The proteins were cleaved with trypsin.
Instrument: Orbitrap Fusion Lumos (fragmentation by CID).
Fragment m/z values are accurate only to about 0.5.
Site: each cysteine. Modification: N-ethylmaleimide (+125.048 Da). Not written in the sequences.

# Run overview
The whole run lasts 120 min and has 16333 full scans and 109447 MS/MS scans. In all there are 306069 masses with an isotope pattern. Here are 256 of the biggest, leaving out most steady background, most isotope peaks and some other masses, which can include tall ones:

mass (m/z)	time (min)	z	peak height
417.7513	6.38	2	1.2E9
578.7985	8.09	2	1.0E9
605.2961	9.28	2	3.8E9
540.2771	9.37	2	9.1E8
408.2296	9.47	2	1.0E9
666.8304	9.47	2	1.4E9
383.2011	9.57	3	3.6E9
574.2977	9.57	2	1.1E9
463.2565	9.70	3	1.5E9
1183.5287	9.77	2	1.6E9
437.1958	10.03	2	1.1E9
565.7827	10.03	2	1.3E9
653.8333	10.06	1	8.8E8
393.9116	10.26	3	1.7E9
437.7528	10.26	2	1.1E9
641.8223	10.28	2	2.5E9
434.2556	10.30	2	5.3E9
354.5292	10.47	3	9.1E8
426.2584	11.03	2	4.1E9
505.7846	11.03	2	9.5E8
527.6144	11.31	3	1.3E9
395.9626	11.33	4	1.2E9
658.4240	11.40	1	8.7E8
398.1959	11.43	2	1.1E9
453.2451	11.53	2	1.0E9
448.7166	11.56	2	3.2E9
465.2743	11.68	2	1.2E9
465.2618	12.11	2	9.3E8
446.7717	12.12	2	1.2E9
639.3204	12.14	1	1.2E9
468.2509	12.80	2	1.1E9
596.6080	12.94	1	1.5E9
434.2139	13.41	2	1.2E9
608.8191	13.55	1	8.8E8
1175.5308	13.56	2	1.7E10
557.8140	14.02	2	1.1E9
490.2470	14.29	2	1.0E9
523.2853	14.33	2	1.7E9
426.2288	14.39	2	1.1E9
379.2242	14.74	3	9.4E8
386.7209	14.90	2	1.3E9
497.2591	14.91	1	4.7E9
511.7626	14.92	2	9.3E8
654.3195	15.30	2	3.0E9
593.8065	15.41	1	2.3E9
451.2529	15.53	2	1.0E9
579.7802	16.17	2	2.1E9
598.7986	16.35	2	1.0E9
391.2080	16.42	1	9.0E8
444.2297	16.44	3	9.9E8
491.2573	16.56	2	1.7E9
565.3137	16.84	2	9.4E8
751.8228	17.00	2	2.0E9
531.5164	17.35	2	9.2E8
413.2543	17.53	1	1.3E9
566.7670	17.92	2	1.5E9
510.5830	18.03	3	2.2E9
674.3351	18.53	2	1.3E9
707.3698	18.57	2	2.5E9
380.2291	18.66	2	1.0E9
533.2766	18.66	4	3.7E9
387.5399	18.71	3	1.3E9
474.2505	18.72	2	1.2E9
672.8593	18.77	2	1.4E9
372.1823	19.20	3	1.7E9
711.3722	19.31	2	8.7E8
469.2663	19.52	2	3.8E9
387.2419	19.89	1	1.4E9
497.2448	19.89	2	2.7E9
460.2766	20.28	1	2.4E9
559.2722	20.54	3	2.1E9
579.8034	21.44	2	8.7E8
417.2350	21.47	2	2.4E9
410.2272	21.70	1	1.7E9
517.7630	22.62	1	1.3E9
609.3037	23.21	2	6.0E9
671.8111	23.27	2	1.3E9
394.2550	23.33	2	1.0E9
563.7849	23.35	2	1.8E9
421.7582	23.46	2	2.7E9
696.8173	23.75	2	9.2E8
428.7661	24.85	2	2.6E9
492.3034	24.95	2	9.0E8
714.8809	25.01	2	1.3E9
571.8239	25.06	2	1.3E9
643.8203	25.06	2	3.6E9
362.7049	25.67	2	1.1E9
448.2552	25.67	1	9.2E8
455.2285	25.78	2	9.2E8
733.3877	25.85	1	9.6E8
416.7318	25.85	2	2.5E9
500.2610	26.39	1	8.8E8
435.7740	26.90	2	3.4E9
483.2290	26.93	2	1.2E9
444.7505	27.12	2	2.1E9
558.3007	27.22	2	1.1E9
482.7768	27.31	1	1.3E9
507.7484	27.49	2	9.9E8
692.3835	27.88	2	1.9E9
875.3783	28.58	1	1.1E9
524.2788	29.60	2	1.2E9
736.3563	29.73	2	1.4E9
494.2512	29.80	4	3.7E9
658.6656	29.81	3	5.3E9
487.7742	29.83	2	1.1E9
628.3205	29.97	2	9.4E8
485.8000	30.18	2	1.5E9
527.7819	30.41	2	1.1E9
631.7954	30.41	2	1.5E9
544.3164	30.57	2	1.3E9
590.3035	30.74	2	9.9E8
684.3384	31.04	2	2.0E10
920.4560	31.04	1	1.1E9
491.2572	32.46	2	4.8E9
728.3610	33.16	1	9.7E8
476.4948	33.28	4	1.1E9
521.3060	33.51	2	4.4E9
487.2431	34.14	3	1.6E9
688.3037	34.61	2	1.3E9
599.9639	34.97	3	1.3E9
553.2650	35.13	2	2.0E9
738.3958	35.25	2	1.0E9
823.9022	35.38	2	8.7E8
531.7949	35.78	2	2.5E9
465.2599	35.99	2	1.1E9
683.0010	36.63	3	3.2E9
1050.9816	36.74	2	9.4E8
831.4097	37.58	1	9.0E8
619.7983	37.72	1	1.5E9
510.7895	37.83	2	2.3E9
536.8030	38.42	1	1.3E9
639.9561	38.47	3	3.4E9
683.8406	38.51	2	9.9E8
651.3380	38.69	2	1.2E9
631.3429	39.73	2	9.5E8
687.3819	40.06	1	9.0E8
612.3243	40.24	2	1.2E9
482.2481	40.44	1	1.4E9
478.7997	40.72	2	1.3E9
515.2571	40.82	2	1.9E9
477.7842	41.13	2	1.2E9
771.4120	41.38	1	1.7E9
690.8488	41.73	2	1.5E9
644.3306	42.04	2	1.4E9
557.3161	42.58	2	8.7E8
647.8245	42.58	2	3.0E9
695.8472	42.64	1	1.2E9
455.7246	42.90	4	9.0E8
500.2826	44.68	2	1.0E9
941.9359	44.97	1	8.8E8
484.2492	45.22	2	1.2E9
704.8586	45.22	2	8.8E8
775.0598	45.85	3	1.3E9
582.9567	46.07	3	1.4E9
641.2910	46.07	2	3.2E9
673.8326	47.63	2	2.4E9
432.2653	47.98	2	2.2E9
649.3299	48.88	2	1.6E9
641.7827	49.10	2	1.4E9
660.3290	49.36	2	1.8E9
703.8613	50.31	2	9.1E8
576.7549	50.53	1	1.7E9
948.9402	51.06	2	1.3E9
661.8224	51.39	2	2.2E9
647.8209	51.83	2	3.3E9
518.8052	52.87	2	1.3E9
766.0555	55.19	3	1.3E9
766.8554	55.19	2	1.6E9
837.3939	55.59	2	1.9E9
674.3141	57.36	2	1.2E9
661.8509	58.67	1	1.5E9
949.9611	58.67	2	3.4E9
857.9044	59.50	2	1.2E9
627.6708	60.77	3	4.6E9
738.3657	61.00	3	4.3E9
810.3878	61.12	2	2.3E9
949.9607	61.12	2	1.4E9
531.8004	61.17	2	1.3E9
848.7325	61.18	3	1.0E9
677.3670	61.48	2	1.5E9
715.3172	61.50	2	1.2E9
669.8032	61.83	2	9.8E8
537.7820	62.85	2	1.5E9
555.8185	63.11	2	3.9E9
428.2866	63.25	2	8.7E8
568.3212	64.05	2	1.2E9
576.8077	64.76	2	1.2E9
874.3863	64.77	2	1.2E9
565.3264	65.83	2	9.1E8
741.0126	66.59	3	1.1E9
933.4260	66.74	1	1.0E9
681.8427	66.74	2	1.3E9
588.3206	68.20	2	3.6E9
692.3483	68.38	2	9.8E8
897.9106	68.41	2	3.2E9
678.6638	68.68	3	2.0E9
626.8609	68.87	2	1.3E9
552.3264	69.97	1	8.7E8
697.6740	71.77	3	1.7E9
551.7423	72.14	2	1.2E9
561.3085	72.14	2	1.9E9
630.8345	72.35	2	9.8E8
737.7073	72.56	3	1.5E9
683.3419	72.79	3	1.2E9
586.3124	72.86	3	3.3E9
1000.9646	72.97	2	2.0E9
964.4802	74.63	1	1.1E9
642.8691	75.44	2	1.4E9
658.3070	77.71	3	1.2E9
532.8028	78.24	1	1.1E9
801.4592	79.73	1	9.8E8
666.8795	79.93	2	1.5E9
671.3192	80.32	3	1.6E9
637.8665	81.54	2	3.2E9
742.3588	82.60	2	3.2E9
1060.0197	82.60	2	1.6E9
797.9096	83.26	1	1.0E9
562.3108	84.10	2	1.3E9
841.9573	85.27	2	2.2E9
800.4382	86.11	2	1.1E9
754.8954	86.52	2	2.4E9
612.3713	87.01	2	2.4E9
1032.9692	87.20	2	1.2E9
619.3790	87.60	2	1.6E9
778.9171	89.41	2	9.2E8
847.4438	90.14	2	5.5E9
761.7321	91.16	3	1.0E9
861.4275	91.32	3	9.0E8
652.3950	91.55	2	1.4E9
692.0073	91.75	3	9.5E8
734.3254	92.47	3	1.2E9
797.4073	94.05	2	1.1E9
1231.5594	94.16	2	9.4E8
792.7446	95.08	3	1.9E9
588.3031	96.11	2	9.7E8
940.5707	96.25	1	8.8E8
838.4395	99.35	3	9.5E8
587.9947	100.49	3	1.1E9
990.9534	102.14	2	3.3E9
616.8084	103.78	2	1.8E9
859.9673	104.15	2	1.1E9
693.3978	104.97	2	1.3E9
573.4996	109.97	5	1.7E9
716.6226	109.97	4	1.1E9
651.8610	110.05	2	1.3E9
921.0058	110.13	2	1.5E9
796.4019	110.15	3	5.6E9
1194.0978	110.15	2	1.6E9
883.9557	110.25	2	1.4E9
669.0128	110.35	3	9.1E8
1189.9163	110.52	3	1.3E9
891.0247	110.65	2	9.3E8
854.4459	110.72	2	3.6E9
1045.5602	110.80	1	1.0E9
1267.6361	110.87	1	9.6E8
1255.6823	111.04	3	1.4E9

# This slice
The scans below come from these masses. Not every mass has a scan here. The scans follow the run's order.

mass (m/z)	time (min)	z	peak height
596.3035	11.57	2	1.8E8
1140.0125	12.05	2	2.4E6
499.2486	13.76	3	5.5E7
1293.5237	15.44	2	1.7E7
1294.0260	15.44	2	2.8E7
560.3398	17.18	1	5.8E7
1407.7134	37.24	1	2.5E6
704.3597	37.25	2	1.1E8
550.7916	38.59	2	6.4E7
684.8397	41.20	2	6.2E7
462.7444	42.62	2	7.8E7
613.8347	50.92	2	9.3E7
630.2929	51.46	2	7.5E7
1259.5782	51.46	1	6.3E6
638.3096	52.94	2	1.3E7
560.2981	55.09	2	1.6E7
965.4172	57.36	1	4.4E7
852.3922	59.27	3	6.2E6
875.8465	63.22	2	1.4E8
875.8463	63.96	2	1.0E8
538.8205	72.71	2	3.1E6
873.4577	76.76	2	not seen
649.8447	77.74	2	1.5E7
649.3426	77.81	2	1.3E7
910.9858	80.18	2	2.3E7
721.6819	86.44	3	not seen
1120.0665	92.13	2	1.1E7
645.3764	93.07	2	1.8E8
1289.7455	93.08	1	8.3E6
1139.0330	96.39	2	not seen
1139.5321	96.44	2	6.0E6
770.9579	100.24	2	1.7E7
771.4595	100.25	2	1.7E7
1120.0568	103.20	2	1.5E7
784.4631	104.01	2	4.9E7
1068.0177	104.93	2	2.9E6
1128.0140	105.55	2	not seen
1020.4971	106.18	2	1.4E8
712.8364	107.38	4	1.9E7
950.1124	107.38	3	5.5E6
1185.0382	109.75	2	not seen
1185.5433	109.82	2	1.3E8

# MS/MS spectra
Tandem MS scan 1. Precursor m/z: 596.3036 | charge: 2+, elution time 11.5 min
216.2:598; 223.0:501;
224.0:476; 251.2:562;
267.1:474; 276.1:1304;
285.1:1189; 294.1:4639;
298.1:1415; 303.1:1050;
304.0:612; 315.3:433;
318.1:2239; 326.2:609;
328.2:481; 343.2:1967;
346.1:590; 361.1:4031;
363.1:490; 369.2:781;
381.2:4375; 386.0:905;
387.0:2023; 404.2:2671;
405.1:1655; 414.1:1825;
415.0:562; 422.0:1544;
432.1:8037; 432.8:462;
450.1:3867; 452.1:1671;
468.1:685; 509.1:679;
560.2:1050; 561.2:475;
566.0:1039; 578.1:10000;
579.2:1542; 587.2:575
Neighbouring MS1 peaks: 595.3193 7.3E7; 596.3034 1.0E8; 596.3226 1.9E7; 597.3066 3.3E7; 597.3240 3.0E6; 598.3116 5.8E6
ID: KSSEEAQKER, probability 0.40; else QKEGGIQSSEK at M+1, probability 0.15; else another sequence or form, probability 0.45
More than one peptide fits the precursor and some of the fragments.
Identified fragments for the first candidate: b2 = 216.2, b3-H2O = 285.1, b3 = 303.1, y6(2+) or b7(2+) = 381.2, a4 = 404.2, b4-H2O or y3-H2O = 414.1, y3 or b4 = 432.1, y4 = 560.2

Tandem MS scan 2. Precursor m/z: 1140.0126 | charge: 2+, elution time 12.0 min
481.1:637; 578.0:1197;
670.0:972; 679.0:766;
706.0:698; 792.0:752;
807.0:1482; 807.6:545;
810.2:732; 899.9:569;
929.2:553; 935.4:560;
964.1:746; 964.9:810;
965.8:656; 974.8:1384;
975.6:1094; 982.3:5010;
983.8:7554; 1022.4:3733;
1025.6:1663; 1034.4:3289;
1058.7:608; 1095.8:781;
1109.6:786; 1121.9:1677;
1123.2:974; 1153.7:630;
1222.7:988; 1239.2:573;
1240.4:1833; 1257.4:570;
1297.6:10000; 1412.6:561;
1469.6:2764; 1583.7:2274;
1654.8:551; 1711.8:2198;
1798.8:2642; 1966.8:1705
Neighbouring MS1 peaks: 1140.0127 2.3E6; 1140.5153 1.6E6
ID: PNTPASGANGDGSMSQTQSGSTVK, probability 0.99
Identified fragments: b5 = 481.1, y6 = 578.0, b8-NH3 = 679.0, y8 = 807.6, b9 = 810.2, y19(2+) = 899.9, y21-H2O(2+) = 974.8, b11 = 982.3, y21(2+) = 983.8, y10 = 1022.4, y22-H2O(2+) = 1025.6, y22(2+) = 1034.4, b13-NH3 = 1109.6, y11 = 1153.7, y12-H2O = 1222.7, y12 or b14-NH3 = 1240.4, b14 = 1257.4, y13 = 1297.6, y14 = 1412.6, y15 = 1469.6, y16 = 1583.7, y17 = 1654.8, y18 = 1711.8, y19 = 1798.8, y21 = 1966.8

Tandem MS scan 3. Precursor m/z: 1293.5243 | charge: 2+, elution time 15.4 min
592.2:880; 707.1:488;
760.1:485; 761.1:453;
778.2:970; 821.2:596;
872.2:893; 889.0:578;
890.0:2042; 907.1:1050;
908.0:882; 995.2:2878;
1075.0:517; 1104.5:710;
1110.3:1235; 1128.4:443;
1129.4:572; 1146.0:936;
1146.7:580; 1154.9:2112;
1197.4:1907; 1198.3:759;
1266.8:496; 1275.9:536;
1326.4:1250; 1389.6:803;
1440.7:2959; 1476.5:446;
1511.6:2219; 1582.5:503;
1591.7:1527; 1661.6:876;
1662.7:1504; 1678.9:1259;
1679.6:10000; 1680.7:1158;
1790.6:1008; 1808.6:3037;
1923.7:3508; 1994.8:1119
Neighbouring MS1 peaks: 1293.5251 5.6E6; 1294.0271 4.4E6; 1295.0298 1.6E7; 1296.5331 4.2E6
ID: YNTGQVDEPAANESDSSNDSSENR, probability 0.99
Identified fragments: y5 = 592.2, y6 = 707.1, b7-H2O = 760.1, b7 = 778.2, y7 = 821.2, b8 = 907.1, y9 = 995.2, y21(2+) = 1104.5, y10 = 1110.3, b11-H2O = 1128.4, b11-NH3 = 1129.4, y22-H2O(2+) = 1146.0, y22(2+) = 1154.9, y11 = 1197.4, y11 isotope = 1198.3, y12 = 1326.4, b13 = 1389.6, y13 = 1440.7, b14 = 1476.5, y14 = 1511.6, y15 = 1582.5, b15 = 1591.7, b16-NH3 or y16-H2O = 1661.6, y16-NH3 = 1662.7, y16 = 1679.6, y16 isotope = 1680.7, y17-H2O = 1790.6, y17 = 1808.6, y18 = 1923.7, b19 = 1994.8

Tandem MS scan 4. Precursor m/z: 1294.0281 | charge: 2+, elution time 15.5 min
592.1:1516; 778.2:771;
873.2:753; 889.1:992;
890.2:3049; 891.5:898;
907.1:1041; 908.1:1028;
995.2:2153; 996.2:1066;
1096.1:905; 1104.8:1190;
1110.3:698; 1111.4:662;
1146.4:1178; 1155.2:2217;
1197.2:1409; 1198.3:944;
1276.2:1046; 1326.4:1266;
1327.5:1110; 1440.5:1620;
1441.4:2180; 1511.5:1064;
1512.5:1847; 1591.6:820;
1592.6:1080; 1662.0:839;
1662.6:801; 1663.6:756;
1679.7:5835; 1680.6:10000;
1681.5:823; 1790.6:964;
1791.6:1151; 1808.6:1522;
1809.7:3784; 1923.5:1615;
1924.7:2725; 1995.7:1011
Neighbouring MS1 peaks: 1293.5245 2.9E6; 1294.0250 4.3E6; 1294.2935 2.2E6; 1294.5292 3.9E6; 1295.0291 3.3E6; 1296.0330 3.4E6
ID: YNTGQVDEPAANESDSSNDSSENR at M+1, probability 0.98
Identified fragments: y5 = 592.1, b7 = 778.2, b8-H2O = 889.1, b8-NH3 = 890.2, b8 = 907.1, y9 = 995.2, y9 isotope = 996.2, y21(2+) = 1104.8, y10 = 1110.3, b11 = 1146.4, y22(2+) = 1155.2, y11 = 1197.2, y11 isotope = 1198.3, y12 = 1326.4, y12 isotope = 1327.5, y13 = 1440.5, y14 = 1511.5, b15 = 1591.6, y16-NH3 = 1662.6, y16-NH3 isotope = 1663.6, y16 = 1679.7, y17-H2O = 1790.6, y17-H2O isotope = 1791.6, y17 = 1808.6, y18 = 1923.5

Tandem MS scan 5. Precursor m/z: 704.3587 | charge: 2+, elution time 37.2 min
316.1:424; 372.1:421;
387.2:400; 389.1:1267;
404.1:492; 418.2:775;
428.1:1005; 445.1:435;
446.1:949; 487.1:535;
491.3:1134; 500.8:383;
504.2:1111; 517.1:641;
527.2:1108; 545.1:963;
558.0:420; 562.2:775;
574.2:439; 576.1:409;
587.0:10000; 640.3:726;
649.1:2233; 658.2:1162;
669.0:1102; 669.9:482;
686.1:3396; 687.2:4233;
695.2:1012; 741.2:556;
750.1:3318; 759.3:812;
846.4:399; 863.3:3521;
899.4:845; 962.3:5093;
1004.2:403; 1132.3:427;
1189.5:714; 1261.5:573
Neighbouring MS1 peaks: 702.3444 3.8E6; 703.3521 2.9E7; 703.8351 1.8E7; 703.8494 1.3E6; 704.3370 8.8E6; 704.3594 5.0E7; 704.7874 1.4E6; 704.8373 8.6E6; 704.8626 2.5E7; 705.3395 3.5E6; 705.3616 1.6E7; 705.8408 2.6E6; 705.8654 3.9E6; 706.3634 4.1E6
ID: SMGGIVLTSASQEK, probability 0.99
Identified fragments: y3-NH3 = 387.2, y3 = 404.1, b5-H2O = 428.1, b5 = 446.1, y4 = 491.3, a6 = 517.1, b6-H2O = 527.2, b6 = 545.1, y5 = 562.2, b7-H2O = 640.3, y6 = 649.1, b7 = 658.2, parent-H2O(2+) = 695.2, b8-H2O = 741.2, y7 = 750.1, b8 = 759.3, b9 = 846.4, y8 = 863.3, b10-H2O = 899.4, y9 = 962.3, b11 = 1004.2, y12 = 1189.5, b13 = 1261.5

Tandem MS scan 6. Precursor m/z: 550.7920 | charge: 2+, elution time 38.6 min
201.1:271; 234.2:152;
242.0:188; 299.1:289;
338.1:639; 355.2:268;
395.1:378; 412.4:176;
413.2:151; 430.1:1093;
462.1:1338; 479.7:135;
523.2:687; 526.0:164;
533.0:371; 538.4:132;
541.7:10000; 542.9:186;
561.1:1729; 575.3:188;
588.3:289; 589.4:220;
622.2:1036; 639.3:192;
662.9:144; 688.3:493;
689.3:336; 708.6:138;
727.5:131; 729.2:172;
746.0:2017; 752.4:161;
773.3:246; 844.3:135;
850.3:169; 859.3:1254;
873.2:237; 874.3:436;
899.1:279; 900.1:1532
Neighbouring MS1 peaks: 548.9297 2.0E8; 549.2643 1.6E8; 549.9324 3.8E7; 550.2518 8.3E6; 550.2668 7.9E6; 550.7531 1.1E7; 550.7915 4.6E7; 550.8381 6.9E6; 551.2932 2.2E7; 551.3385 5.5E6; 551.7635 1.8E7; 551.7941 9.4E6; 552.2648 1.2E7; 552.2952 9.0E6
ID: QLLGQVCSK, probability 0.99
Identified fragments: b3-NH3 = 338.1, b3 = 355.2, b4-NH3 = 395.1, y7(2+) = 430.1, y3 = 462.1, b5-NH3 = 523.2, parent-H2O(2+) = 541.7, y4 = 561.1, b6-NH3 = 622.2, y6 = 746.0, y7 = 859.3

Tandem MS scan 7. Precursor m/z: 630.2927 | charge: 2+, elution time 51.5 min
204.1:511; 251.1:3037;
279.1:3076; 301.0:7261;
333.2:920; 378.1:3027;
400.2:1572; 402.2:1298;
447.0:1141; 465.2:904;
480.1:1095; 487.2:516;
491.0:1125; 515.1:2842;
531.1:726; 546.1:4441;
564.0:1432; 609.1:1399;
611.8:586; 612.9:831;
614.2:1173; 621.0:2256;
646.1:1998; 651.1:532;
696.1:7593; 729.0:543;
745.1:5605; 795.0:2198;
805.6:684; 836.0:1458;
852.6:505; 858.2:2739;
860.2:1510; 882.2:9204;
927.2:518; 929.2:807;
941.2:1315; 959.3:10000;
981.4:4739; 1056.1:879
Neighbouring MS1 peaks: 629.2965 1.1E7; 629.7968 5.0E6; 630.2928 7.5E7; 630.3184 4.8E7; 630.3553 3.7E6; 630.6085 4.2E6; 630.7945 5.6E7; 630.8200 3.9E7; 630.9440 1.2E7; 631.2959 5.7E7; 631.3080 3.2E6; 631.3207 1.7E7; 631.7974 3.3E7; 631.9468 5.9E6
ID: DYVSVSEFEGK, probability 0.99
Identified fragments: y2 = 204.1, a2 = 251.1, b2 = 279.1, y3 = 333.2, b3 = 378.1, b4-H2O = 447.0, b4 = 465.2, y4 = 480.1, y9(2+) = 491.0, b5-H2O = 546.1, b5 = 564.0, y5 = 609.1, parent-H2O(2+) = 621.0, b6 = 651.1, y6 = 696.1, y7 = 795.0, y8 = 882.2, b8 = 927.2, y9 = 981.4, b9 = 1056.1

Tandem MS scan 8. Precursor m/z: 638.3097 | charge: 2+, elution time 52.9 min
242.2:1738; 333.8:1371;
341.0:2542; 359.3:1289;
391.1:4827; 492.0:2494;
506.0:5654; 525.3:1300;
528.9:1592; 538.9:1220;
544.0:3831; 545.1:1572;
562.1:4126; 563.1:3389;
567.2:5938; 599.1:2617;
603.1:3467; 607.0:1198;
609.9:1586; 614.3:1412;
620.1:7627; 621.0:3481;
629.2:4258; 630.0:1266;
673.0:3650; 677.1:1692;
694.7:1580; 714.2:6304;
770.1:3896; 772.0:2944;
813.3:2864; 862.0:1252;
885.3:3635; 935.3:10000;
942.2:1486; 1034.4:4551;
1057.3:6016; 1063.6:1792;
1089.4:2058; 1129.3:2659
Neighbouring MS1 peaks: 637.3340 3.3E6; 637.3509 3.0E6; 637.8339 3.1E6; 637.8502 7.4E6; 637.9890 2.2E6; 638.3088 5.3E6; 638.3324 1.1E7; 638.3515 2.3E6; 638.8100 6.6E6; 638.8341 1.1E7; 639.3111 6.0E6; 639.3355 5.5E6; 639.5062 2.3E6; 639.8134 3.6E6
ID: SMDEVDPELIK, probability 0.99
Identified fragments: b3 = 333.8, b5-H2O = 544.0, b5-H2O isotope = 545.1, b5 = 562.1, y5 = 599.1, parent-H2O(2+) = 629.2, b6 = 677.1, y6 = 714.2, y7 = 813.3, y8 = 942.2, y9 = 1057.3, b10 = 1129.3

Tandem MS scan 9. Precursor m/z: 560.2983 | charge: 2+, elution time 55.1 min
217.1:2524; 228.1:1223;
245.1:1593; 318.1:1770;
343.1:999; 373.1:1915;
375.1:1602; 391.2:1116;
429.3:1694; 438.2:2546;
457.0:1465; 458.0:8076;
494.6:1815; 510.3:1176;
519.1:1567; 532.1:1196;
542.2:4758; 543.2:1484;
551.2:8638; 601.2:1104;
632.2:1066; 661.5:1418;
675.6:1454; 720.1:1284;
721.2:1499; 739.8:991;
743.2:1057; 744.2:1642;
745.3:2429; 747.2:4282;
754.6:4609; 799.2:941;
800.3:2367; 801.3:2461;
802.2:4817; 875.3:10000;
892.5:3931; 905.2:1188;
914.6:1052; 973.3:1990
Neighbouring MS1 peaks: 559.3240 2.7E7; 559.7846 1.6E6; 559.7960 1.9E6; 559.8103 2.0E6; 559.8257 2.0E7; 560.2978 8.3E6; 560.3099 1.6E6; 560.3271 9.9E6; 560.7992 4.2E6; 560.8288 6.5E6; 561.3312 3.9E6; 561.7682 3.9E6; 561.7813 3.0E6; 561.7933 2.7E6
ID: MLQDIQIMK, probability 0.99
Identified fragments: a2 = 217.1, b2 = 245.1, b3 or y3-H2O = 373.1, y3 = 391.2, y7(2+) = 438.2, y8(2+) = 494.6, y4 = 519.1, parent-H2O(2+) = 551.2, b5 = 601.2, y5 = 632.2, y6 = 747.2, y7 = 875.3, b8 = 973.3

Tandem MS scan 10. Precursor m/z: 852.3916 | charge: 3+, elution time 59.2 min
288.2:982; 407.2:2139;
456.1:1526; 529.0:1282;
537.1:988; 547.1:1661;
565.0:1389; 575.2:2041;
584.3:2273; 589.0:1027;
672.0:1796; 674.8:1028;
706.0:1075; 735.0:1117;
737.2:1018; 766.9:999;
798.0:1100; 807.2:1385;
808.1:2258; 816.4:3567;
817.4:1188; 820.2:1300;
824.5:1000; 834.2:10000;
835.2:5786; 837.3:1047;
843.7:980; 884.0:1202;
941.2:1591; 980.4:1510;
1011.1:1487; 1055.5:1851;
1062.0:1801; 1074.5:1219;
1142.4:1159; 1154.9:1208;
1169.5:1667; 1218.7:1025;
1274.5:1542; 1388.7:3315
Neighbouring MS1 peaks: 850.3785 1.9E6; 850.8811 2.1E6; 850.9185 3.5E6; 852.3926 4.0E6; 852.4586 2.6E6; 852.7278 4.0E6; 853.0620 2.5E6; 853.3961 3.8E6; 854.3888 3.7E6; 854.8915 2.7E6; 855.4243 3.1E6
ID: FVADYALEHDINPEGPETTN(deam)GHK, probability 0.75; else another sequence or form, probability 0.25
Identified fragments: y4 = 456.1, y11-H2O(2+) = 575.2, y11(2+) = 584.3, b14(2+) = 808.1, y9 = 941.2, y18(2+) = 980.4, y19(2+) = 1062.0, y21(2+) = 1154.9, b11 = 1274.5, b12 = 1388.7

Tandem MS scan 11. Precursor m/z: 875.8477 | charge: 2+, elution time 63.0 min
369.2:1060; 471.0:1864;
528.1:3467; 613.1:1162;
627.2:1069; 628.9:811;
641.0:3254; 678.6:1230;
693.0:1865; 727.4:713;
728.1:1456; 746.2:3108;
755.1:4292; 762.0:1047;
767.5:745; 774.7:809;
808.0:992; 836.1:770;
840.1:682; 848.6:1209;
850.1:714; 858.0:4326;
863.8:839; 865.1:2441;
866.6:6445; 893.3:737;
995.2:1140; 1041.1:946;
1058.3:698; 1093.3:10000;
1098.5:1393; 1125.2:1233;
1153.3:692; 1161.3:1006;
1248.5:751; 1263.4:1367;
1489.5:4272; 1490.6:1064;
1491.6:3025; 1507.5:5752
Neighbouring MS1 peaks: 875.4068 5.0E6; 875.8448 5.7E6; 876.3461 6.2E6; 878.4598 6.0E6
ID: QMCGLCGDYNGDPK, probability 0.99
Identified fragments: b3-NH3 = 471.0, b4-NH3 = 528.1, b5-NH3 = 641.0, y6 = 693.0, y12(2+) = 746.2, y7 = 808.0, y8 = 865.1, parent-H2O(2+) = 866.6, b8-NH3 = 1041.1, b8 = 1058.3, y9 = 1093.3, y11 = 1263.4, b12-H2O = 1489.5, b12-H2O isotope = 1490.6, y12 = 1491.6, b12 = 1507.5

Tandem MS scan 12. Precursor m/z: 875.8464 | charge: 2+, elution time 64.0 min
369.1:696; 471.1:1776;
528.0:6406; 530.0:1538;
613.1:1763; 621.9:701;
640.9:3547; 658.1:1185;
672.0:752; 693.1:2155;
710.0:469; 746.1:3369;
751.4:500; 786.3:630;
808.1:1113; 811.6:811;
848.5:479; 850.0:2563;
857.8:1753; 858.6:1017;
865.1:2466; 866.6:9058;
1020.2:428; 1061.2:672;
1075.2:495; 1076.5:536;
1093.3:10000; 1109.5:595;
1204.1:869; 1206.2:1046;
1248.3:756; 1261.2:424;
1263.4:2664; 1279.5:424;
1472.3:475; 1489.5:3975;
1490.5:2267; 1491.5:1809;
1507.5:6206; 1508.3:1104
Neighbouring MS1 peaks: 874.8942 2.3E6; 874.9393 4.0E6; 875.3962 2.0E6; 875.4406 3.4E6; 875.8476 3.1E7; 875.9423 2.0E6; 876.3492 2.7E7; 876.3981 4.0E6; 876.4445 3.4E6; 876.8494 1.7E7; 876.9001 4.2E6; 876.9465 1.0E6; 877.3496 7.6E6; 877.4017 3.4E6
The same precursor as scan 11. Recurring here: scan 11's b12, y6, y7, y8, y9, y11 and y12(2+).
ID: QMCGLCGDYNGDPK, probability 0.99
Identified fragments: b3-NH3 = 471.1, b4-NH3 = 528.0, y5 = 530.0, b5-NH3 = 640.9, b5 = 658.1, y6 = 693.1, y12(2+) = 746.1, y7 = 808.1, y13(2+) = 811.6, y8 = 865.1, parent-H2O(2+) = 866.6, y9-H2O = 1075.2, y9 = 1093.3, b9-NH3 = 1204.1, y10 = 1206.2, y11 = 1263.4, b12-H2O = 1489.5, b12-H2O isotope = 1490.5, b12 = 1507.5, b12 isotope = 1508.3

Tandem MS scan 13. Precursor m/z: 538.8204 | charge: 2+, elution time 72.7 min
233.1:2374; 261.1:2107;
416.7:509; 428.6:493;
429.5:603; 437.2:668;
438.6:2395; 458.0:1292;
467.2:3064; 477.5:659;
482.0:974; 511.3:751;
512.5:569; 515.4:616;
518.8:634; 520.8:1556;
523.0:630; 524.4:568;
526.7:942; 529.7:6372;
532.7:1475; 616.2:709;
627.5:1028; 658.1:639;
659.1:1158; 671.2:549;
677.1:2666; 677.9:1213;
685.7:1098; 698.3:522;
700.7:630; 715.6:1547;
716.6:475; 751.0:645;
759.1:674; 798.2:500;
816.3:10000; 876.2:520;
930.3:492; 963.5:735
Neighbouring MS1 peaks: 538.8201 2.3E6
ID: no confident match

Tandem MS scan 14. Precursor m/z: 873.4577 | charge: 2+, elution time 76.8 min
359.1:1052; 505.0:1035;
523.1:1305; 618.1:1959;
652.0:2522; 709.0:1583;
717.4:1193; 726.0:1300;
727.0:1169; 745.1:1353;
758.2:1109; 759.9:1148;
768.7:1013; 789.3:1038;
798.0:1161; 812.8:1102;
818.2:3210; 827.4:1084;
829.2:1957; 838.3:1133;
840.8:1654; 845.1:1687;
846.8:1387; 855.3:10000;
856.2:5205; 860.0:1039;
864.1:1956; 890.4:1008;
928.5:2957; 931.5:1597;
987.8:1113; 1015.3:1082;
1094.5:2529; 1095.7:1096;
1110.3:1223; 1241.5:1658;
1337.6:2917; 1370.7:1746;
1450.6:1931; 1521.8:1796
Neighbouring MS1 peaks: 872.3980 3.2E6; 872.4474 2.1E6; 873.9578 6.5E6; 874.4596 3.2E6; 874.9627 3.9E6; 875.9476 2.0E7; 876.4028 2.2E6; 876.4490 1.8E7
ID: SHALNEYISLIEQTK, probability 0.99
Identified fragments: y3-NH3 = 359.1, y4 or b5-H2O = 505.0, b5 = 523.1, y5 = 618.1, b6 = 652.0, y12(2+) = 726.0, y7 = 818.2, b8 = 928.5, y8 = 931.5, b9 = 1015.3, y9 = 1094.5, b10-H2O = 1110.3, b11 = 1241.5, y11 = 1337.6, b12 = 1370.7, y12 = 1450.6, y13 = 1521.8

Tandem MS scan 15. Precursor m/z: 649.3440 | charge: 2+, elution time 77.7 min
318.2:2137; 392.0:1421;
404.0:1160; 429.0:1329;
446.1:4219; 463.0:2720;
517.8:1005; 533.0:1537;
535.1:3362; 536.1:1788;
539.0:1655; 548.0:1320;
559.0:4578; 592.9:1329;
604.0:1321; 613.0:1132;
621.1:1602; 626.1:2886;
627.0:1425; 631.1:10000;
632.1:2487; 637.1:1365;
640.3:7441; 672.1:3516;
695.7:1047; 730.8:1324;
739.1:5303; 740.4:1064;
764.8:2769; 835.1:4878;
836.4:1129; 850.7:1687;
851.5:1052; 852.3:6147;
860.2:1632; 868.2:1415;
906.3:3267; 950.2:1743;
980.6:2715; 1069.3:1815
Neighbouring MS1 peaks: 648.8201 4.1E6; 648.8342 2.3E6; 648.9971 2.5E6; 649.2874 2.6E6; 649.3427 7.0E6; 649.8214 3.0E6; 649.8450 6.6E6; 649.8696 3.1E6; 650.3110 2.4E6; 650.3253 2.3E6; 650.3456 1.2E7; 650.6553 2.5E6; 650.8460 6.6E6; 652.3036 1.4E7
ID: DLYAYLIQNGK, probability 0.99
Identified fragments: y3 = 318.2, b3 = 392.0, y4-NH3 = 429.0, y4 = 446.1, b4 = 463.0, y9(2+) = 535.1, y5 = 559.0, b5 = 626.1, b5 isotope = 627.0, parent-H2O(2+) = 640.3, y6 = 672.1, b6 = 739.1, y7 = 835.1, b7 = 852.3, y8 = 906.3, y9 = 1069.3

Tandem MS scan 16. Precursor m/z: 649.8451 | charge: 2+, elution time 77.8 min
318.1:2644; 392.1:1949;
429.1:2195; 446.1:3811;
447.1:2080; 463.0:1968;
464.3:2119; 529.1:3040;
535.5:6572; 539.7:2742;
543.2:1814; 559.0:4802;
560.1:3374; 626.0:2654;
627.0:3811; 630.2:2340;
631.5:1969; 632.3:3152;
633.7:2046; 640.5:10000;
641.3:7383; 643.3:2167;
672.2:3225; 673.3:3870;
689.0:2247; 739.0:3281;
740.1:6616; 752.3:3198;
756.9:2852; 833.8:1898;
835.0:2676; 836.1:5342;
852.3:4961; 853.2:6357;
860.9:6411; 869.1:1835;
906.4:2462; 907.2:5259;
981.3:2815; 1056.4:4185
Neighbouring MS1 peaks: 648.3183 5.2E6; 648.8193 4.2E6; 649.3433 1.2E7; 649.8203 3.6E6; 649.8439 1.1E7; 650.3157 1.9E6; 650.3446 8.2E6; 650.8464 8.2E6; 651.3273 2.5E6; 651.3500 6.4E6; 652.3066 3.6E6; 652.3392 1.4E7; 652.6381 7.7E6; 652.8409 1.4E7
ID: DLYAYLIQNGK at M+1, probability 0.99
Identified fragments: b3 = 392.1, y4 = 446.1, b4 = 463.0, y5 = 559.0, b5 = 626.0, y6 = 672.2, b6 = 739.0, y7 = 835.0, b7 = 852.3, y8 = 906.4

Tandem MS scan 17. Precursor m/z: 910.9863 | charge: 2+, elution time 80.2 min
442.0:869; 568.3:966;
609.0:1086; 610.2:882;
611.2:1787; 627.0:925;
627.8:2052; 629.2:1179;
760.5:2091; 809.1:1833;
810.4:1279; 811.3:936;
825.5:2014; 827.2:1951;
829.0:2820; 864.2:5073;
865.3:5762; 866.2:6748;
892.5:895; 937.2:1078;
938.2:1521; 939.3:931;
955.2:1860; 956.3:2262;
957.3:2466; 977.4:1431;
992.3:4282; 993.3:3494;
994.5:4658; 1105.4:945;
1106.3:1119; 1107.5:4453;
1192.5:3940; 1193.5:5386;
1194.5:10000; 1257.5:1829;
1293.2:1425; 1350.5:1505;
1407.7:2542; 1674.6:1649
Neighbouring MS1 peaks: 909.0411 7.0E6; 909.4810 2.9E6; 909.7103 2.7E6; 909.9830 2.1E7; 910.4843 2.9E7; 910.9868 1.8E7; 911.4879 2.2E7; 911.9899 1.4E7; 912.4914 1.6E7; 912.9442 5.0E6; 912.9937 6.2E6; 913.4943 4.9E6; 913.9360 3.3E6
ID: GQDLGGVSIQPSLSVAYK at M+2, probability 0.60; else another sequence or form, probability 0.40
Identified fragments: b7-H2O = 609.0, b7 = 627.0, b9-H2O = 809.1, b9 = 827.2, y8 = 864.2, b10-H2O = 937.2, b10-NH3 = 938.2, b10-NH3 isotope = 939.3, b10 = 955.2, y9 = 992.3, y10 = 1105.4, y11 = 1192.5

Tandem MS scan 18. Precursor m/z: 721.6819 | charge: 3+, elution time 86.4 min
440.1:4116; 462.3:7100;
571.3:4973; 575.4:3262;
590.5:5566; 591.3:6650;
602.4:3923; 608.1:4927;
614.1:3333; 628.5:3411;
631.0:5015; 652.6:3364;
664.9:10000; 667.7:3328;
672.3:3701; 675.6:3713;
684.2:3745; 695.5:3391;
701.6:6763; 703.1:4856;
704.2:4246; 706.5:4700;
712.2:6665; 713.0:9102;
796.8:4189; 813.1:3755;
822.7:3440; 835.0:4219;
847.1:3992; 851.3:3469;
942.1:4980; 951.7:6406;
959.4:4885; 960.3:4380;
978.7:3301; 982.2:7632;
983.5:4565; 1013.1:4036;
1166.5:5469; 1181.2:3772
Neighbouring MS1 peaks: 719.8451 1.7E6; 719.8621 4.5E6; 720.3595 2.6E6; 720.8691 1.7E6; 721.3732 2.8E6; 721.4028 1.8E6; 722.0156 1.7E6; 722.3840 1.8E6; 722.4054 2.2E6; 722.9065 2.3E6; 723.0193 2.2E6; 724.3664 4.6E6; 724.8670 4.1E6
ID: YRAEWEFPAAEELMGHVK, probability 0.99
Identified fragments: y4 = 440.1, y5 = 571.3, b9(2+) = 575.4, y11(2+) = 591.3, y12(2+) = 664.9, b11(2+) = 675.6, y6 = 684.2, b13(2+) = 796.8, y7 = 813.1, y14(2+) = 822.7, b6 = 835.0, y8 = 942.1, b16(2+) = 959.4, b7 = 982.2, y9 = 1013.1

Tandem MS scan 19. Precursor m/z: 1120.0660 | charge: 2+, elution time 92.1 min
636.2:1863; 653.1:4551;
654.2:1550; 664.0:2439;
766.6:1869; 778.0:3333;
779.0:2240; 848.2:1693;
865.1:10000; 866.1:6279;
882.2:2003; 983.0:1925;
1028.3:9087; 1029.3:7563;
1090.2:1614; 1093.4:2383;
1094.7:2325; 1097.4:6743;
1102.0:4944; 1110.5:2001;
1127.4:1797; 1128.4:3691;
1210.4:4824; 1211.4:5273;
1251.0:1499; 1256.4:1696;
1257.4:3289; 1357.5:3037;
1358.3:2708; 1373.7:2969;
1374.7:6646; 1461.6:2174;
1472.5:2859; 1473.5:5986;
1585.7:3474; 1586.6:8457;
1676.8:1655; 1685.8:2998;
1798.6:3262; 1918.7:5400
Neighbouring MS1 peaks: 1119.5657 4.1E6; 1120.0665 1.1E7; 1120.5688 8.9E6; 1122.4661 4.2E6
ID: DVNILVLDTEVYSNTGGQSSK, probability 0.90
Identified fragments: b6-H2O = 636.2, y7 = 664.0, y8 = 778.0, y9-NH3 = 848.2, y9 = 865.1, y9 isotope = 866.1, b8 = 882.2, y10 = 1028.3, y10 isotope = 1029.3, y11 = 1127.4, b11 = 1211.4, y12 = 1256.4, y13 = 1357.5, y13 isotope = 1358.3, b12 = 1374.7, b13 = 1461.6, y14 = 1472.5, y15 = 1585.7, b15 = 1676.8, b18 = 1918.7

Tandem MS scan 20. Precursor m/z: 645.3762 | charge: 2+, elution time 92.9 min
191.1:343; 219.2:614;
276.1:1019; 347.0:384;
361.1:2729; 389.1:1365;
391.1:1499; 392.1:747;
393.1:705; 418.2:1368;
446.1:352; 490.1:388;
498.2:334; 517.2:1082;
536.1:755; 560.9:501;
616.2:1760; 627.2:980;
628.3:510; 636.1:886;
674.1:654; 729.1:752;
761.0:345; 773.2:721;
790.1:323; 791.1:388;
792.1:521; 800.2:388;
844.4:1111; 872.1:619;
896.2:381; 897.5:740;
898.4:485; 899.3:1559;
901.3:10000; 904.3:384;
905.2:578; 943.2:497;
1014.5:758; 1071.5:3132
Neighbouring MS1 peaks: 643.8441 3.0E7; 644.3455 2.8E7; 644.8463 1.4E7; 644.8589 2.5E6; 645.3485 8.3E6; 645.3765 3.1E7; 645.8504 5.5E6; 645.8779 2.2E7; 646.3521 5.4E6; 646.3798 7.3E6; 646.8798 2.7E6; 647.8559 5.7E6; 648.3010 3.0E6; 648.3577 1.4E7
ID: FAGIGDIVVATVK, probability 0.99
Identified fragments: a2 = 191.1, b3 = 276.1, y3 = 347.0, a4 = 361.1, b4 = 389.1, y4 = 418.2, b5 = 446.1, y5 = 517.2, y6 = 616.2, parent-H2O(2+) = 636.1, b7 = 674.1, b8 = 773.2, y8 = 844.4, y9 = 901.3, b10 = 943.2, y10 = 1014.5, y11 = 1071.5

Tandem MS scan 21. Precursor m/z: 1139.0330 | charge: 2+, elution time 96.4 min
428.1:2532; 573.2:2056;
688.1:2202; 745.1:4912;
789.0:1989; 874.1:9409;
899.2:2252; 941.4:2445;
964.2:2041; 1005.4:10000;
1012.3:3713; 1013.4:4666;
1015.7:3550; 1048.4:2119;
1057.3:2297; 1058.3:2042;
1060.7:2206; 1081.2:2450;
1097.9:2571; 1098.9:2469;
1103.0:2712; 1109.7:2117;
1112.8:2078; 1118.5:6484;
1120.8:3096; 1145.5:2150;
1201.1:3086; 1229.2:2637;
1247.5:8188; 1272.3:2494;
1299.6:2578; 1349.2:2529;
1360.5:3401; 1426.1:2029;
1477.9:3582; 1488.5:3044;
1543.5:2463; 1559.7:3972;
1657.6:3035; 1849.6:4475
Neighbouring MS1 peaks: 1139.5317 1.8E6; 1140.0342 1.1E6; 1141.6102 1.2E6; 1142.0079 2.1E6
ID: ESVADSEAQIELMEGDVEGIR, probability 0.99
Identified fragments: y5 = 573.2, y6 = 688.1, y7 or y13(2+) = 745.1, b8 = 789.0, y8 = 874.1, b9-H2O = 899.2, y9 = 1005.4, b10-H2O = 1012.3, y10 = 1118.5, y11 = 1247.5, b12 = 1272.3, y12 = 1360.5, y13 = 1488.5, y14 = 1559.7

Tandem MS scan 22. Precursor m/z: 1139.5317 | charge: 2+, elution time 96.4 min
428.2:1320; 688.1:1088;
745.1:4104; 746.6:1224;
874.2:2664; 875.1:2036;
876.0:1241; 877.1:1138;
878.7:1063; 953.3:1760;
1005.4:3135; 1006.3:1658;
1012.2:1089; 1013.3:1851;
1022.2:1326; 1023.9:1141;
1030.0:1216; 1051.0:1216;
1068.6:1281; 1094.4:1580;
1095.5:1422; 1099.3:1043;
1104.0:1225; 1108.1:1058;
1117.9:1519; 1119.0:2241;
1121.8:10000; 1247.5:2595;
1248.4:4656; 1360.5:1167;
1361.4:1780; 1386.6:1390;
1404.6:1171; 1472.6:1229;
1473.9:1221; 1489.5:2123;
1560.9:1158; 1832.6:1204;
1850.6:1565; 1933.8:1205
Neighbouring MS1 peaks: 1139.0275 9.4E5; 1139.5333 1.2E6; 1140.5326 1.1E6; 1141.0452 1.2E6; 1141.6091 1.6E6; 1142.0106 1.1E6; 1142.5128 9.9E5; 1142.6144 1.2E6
ID: ESVADSEAQIELMEGDVEGIR at M+1, probability 0.80; else ESVADSEAQ(deam)IELMEGDVEGIR, probability 0.10
Deamidation and a 13C precursor both add about 1 Da.
Identified fragments for the first candidate: y6 = 688.1, y7 or y13(2+) = 745.1, y8 = 874.2, y9 = 1005.4, y9 isotope = 1006.3, b10-NH3 = 1013.3, y11 = 1247.5, y12 = 1360.5, b13-NH3 = 1386.6

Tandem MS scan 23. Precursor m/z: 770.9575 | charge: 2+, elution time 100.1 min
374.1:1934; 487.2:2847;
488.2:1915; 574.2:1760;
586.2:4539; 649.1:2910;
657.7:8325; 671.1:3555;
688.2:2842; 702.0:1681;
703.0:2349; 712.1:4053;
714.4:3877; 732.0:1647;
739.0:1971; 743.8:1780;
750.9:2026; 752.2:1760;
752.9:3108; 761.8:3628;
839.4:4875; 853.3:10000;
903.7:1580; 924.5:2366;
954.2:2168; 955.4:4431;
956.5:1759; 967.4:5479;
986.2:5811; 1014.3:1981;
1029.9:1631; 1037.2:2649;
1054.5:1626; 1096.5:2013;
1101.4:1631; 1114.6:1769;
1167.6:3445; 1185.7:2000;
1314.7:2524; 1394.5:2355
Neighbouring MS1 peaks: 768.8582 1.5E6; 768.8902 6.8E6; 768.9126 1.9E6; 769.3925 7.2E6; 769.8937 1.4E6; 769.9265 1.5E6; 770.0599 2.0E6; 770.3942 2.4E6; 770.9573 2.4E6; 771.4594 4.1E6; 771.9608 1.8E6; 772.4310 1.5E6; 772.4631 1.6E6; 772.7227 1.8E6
ID: ILFAENPGIVIQVK, probability 0.99
Identified fragments: y3 or b3 = 374.1, y4 = 487.2, b5 = 574.2, y5 = 586.2, y12(2+) = 657.7, b6-NH3 = 671.1, b6 = 688.2, y13(2+) = 714.4, parent-H2O(2+) = 761.8, y8 = 853.3, b9 = 955.4, b9 isotope = 956.5, y9 = 967.4, b10 = 1054.5, y10 = 1096.5, y11 = 1167.6, y12 = 1314.7, b13 = 1394.5

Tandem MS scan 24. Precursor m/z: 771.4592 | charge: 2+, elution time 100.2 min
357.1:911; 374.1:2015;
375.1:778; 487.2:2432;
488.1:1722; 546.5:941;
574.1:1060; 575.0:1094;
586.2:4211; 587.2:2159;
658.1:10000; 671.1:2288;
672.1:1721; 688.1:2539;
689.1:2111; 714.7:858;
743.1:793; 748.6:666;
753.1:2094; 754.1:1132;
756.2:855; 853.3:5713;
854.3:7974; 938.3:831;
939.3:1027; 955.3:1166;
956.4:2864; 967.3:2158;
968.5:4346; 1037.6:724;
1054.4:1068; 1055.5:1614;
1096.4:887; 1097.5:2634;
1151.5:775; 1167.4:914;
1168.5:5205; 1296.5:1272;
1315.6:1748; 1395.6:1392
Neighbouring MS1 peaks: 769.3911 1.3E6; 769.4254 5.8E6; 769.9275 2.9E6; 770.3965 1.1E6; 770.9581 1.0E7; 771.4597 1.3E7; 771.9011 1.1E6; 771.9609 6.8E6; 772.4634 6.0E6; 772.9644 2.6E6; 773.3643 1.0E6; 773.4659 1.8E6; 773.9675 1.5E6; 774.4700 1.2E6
Relative to scan 23, the neutral mass is about 1.00 Da heavier. Shared peaks include that scan's b5, y4, y5, y8, y12(2+) and y13(2+).
ID: ILFAEN(deam)PGIVIQVK, probability 0.80; else another sequence or form, probability 0.20
Identified fragments: y3-NH3 or b3-NH3 = 357.1, y3 or b3 = 374.1, y4 = 487.2, b5 = 574.1, y5 = 586.2, y5 isotope = 587.2, y12(2+) = 658.1, b6-H2O = 671.1, y13(2+) = 714.7, y7 = 756.2, y8 = 853.3, b9-H2O = 938.3, b9-NH3 = 939.3, b9 = 956.4, y9 = 968.5, b10-H2O = 1037.6, b10 = 1055.5, y10 = 1097.5, y11 = 1168.5, b12 = 1296.5, y12 = 1315.6, b13 = 1395.6

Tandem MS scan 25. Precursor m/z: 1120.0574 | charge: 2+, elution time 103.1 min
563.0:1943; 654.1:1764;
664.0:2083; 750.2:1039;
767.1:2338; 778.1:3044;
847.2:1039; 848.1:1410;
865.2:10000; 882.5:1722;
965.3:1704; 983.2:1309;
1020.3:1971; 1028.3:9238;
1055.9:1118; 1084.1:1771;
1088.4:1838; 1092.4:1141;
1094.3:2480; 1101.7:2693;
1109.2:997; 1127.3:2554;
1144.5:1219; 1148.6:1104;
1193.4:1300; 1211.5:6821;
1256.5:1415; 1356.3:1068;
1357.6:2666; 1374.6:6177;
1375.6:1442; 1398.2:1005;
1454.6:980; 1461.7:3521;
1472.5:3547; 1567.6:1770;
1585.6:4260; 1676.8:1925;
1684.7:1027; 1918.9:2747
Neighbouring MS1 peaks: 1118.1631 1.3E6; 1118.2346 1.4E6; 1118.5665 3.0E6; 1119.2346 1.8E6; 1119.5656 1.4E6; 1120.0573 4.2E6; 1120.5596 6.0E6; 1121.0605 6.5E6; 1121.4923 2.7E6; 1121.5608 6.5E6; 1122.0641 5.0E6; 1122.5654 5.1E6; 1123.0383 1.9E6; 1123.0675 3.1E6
The same precursor as scan 19, but 11 min later. Shared peaks include scan 19's y7, y8, y9, y10, y11, y12, y14 and y15.
ID: DVNILVLDTEVYSNTGGQSSK, probability 0.99
Identified fragments: y6 = 563.0, b6 = 654.1, y7 = 664.0, b7-NH3 = 750.2, b7 = 767.1, y8 = 778.1, y9-H2O = 847.2, y9-NH3 = 848.1, y9 = 865.2, b8 = 882.5, b9-H2O = 965.3, b9 = 983.2, y10 = 1028.3, b10-H2O = 1094.3, y11 = 1127.3, b11-H2O = 1193.4, b11 = 1211.5, y12 = 1256.5, y13 or b12-NH3 = 1357.6, b12 = 1374.6, b12 isotope = 1375.6, y14-H2O = 1454.6, b13 = 1461.7, y14 = 1472.5, y15-H2O = 1567.6, y15 = 1585.6, b15 = 1676.8, y16 = 1684.7, b18 = 1918.9

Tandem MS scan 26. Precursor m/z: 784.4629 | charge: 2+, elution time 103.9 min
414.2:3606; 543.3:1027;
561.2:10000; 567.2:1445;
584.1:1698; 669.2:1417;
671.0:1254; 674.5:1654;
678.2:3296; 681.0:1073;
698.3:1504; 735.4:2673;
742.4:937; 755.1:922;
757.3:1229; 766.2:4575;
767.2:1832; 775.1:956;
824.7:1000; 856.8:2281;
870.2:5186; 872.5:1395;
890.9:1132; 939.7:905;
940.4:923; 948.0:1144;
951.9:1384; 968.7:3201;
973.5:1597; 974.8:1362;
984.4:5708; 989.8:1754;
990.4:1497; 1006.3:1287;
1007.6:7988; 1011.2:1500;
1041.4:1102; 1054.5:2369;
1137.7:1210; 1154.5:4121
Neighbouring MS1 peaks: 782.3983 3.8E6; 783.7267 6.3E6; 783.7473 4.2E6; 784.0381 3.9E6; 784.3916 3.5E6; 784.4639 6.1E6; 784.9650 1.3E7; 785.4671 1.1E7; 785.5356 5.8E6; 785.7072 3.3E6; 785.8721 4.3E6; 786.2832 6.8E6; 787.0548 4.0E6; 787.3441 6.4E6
ID: LVNSGINPLVFPGLK, probability 0.90
Identified fragments: y4 or b4 = 414.2, y5-H2O = 543.3, y5 = 561.2, b6-NH3 = 567.2, b6 = 584.1, y13(2+) = 678.2, b7 = 698.3, y8 = 870.2, y9 = 984.4, b10-NH3 = 990.4, b10 = 1007.6, y11 = 1154.5

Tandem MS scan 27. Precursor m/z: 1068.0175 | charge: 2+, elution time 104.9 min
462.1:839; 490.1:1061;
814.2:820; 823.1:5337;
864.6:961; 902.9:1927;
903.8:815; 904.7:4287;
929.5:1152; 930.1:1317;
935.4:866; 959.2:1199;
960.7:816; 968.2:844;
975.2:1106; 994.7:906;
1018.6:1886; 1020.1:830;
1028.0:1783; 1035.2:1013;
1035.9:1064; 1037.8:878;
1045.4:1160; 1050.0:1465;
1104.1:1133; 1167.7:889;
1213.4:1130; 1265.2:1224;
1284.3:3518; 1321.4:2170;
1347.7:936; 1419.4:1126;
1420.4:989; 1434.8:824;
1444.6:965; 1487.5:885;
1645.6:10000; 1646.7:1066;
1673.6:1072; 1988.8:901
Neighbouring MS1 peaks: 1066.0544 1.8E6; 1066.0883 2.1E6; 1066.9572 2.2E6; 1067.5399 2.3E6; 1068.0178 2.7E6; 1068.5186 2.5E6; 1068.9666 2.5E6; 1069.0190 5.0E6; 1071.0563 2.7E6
ID: ALAAYPNLGCTGGPYEVWK, probability 0.85; else another sequence or form, probability 0.15
Identified fragments: a5 = 462.1, b5 = 490.1, b8 = 814.2, y14(2+) = 823.1, y15(2+) = 904.7, y8 = 935.4, y11 = 1321.4, y14 = 1645.6, y14 isotope = 1646.7, b18 = 1988.8

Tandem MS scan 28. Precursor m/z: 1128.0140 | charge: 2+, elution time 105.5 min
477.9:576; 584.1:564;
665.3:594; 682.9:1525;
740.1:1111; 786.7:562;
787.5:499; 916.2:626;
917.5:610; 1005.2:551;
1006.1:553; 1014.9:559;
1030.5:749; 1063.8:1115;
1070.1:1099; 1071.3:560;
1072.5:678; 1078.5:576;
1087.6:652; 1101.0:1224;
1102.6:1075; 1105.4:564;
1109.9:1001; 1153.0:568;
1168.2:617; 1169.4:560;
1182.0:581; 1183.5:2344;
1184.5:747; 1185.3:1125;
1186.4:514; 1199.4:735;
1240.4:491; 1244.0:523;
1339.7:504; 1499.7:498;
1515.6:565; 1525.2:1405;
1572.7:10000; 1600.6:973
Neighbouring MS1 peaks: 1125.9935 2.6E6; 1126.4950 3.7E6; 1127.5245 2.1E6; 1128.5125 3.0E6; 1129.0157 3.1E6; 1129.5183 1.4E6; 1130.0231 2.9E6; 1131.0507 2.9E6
ID: ASFDYVPEM(ox)ANSELYLDFK, probability 0.70; else another sequence or form, probability 0.30
Identified fragments: b5 = 584.1, b6 = 682.9, y13(2+) = 786.7, y10 = 1199.4, y13 = 1572.7

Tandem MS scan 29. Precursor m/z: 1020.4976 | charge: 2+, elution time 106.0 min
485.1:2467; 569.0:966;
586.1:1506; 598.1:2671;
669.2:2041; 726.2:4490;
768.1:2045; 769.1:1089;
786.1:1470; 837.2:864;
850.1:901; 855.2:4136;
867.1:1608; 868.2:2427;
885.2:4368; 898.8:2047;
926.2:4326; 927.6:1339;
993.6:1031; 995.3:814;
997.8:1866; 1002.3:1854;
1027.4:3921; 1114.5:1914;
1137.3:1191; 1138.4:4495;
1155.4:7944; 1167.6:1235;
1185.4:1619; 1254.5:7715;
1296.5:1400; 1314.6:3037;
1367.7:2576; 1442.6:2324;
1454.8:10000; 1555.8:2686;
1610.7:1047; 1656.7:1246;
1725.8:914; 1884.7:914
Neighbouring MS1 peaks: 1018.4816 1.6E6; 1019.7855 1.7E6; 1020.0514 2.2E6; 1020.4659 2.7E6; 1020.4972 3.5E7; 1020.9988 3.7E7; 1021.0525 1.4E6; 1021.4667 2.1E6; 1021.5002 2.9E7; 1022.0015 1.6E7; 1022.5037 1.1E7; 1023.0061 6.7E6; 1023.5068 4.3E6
ID: NAEDGVSLVQTAEGALTEVH, probability 0.99
Identified fragments: y4 = 485.1, b6-NH3 = 569.0, b6 = 586.1, y5 = 598.1, y6 = 669.2, y7 = 726.2, b8 = 786.1, y8-H2O = 837.2, y8 = 855.2, b9-H2O = 867.1, b9-NH3 = 868.2, b9 = 885.2, y9 = 926.2, b10-H2O = 995.3, y10 = 1027.4, b11 = 1114.5, y11-NH3 = 1138.4, y11 = 1155.4, b12-H2O = 1167.6, b12 = 1185.4, y12 = 1254.5, b13-H2O = 1296.5, b13 = 1314.6, y13 = 1367.7, b15 = 1442.6, y14 = 1454.8, b16 = 1555.8, y16 = 1610.7, b17 = 1656.7, y17 = 1725.8, b19 = 1884.7

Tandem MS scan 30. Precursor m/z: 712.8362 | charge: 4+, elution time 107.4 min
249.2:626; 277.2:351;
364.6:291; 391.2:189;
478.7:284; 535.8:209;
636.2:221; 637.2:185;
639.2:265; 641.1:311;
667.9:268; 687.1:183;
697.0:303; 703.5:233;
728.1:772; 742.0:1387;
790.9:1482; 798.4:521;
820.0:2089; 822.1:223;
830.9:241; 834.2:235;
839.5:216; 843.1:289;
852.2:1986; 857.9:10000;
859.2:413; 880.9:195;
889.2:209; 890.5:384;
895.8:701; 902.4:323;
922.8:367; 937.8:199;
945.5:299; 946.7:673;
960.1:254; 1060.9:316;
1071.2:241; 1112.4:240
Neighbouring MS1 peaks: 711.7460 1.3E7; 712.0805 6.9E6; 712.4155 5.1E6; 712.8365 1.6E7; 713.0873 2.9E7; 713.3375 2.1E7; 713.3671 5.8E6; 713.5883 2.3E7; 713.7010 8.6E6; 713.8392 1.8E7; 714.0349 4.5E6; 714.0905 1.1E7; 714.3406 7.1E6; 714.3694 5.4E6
ID: YLNSFDAQELASHAMVDIDPEFAHK, probability 0.99
Identified fragments: a2 = 249.2, b2 = 277.2, y6(2+) = 364.6, b3 = 391.2, y8(2+) = 478.7, y6 = 728.1, y20(3+) = 742.0, y21(3+) = 790.9, y22(3+) = 820.0, y15(2+) = 834.2, y23-H2O(3+) = 852.2, y23(3+) = 857.9, b16(2+) = 889.2, b19(2+) = 1060.9, y9 = 1071.2, y20(2+) = 1112.4

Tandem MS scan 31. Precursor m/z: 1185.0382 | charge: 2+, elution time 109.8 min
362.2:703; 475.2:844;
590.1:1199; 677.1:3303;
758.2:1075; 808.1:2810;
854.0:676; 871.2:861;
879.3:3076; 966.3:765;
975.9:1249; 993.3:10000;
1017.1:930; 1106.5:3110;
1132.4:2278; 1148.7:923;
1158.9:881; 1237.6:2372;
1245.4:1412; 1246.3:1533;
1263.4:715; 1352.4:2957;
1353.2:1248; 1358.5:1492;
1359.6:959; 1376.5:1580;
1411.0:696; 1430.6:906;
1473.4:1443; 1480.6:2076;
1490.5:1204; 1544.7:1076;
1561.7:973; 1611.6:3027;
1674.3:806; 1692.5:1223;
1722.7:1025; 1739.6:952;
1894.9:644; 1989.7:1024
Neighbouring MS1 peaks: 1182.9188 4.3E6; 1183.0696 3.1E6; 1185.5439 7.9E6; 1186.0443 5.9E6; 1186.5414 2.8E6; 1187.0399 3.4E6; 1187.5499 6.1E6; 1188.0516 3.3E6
ID: LSVSNEQMQDMINAMSDISQK, probability 0.99
Identified fragments: y3 = 362.2, y4 = 475.2, y5 = 590.1, y6 = 677.1, b7 = 758.2, y7 = 808.1, b8-H2O = 871.2, y8 = 879.3, y9 = 993.3, b9 = 1017.1, y10 = 1106.5, b10 = 1132.4, y11 = 1237.6, b11-H2O = 1245.4, b11-NH3 = 1246.3, b11 = 1263.4, y12 = 1352.4, b12-H2O = 1358.5, b12-H2O isotope = 1359.6, b12 = 1376.5, b13-NH3 = 1473.4, y13 = 1480.6, b13 = 1490.5, b14-NH3 = 1544.7, b14 = 1561.7, y14 = 1611.6, b15 = 1692.5, y15-NH3 = 1722.7, y15 = 1739.6, b17 = 1894.9, b18-H2O = 1989.7

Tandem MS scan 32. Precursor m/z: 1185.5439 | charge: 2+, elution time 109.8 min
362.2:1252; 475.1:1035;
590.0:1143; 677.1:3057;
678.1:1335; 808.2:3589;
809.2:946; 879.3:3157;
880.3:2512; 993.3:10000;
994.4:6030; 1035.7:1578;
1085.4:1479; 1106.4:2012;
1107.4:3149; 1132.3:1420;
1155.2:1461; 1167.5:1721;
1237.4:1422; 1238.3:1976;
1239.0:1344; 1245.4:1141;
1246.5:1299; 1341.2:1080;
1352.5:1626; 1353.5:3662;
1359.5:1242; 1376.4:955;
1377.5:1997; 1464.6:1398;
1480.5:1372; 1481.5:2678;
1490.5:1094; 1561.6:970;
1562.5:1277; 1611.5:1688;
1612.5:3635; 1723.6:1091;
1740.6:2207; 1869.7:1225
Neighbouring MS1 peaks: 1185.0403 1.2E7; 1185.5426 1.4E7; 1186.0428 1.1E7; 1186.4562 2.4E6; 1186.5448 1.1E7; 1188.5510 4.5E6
ID: LSVSNEQMQDMINAMSDISQK at M+1, probability 0.90; else LSVSNEQMQDMIN(deam)AMSDISQK, probability 0.05
Deamidation and a 13C precursor both add about 1 Da.
Identified fragments for the first candidate: y3 = 362.2, y4 = 475.1, y5 = 590.0, y6 = 677.1, y6 isotope = 678.1, y7 = 808.2, y7 isotope = 809.2, y8 = 879.3, y9 = 993.3, y9 isotope = 994.4, y19(2+) = 1085.4, y10 = 1106.4, b10 = 1132.3, y11 = 1237.4, b11-H2O = 1245.4, y12 = 1352.5, b12-NH3 = 1359.5, b12 = 1376.4, y13 = 1480.5, b13 = 1490.5, b14 = 1561.6, y14 = 1611.5

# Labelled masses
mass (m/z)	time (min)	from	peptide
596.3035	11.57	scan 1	KSSEEAQKER (only a guess)
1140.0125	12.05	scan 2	PNTPASGANGDGSMSQTQSGSTVK
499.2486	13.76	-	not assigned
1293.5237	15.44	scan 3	YNTGQVDEPAANESDSSNDSSENR
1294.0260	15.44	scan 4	YNTGQVDEPAANESDSSNDSSENR at M+1
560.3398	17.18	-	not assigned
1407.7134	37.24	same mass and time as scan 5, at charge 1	SMGGIVLTSASQEK
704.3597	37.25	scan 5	SMGGIVLTSASQEK
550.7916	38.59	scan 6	QLLGQVCSK
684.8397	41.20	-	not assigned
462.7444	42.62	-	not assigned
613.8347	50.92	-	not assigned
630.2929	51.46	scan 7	DYVSVSEFEGK
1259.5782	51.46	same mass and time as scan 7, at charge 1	DYVSVSEFEGK
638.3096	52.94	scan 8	SMDEVDPELIK
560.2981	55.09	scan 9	MLQDIQIMK
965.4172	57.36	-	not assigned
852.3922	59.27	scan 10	FVADYALEHDINPEGPETTN(deam)GHK (uncertain)
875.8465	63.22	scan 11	QMCGLCGDYNGDPK
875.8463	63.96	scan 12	QMCGLCGDYNGDPK
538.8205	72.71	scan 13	not assigned
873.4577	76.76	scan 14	SHALNEYISLIEQTK
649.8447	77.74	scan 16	DLYAYLIQNGK at M+1
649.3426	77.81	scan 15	DLYAYLIQNGK
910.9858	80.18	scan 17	GQDLGGVSIQPSLSVAYK at M+2 (uncertain)
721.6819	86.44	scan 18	YRAEWEFPAAEELMGHVK
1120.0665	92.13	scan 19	DVNILVLDTEVYSNTGGQSSK
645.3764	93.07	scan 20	FAGIGDIVVATVK
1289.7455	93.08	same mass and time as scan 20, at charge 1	FAGIGDIVVATVK
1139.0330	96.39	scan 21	ESVADSEAQIELMEGDVEGIR
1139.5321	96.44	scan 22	ESVADSEAQIELMEGDVEGIR at M+1 (uncertain)
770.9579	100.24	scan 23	ILFAENPGIVIQVK
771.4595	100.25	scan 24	ILFAEN(deam)PGIVIQVK (uncertain)
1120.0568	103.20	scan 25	DVNILVLDTEVYSNTGGQSSK
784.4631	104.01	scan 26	LVNSGINPLVFPGLK
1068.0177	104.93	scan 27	ALAAYPNLGCTGGPYEVWK
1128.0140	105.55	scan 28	ASFDYVPEM(ox)ANSELYLDFK (uncertain)
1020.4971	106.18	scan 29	NAEDGVSLVQTAEGALTEVH
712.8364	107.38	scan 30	YLNSFDAQELASHAMVDIDPEFAHK
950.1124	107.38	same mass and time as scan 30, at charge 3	YLNSFDAQELASHAMVDIDPEFAHK
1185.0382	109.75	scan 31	LSVSNEQMQDMINAMSDISQK
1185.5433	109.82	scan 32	LSVSNEQMQDMINAMSDISQK at M+1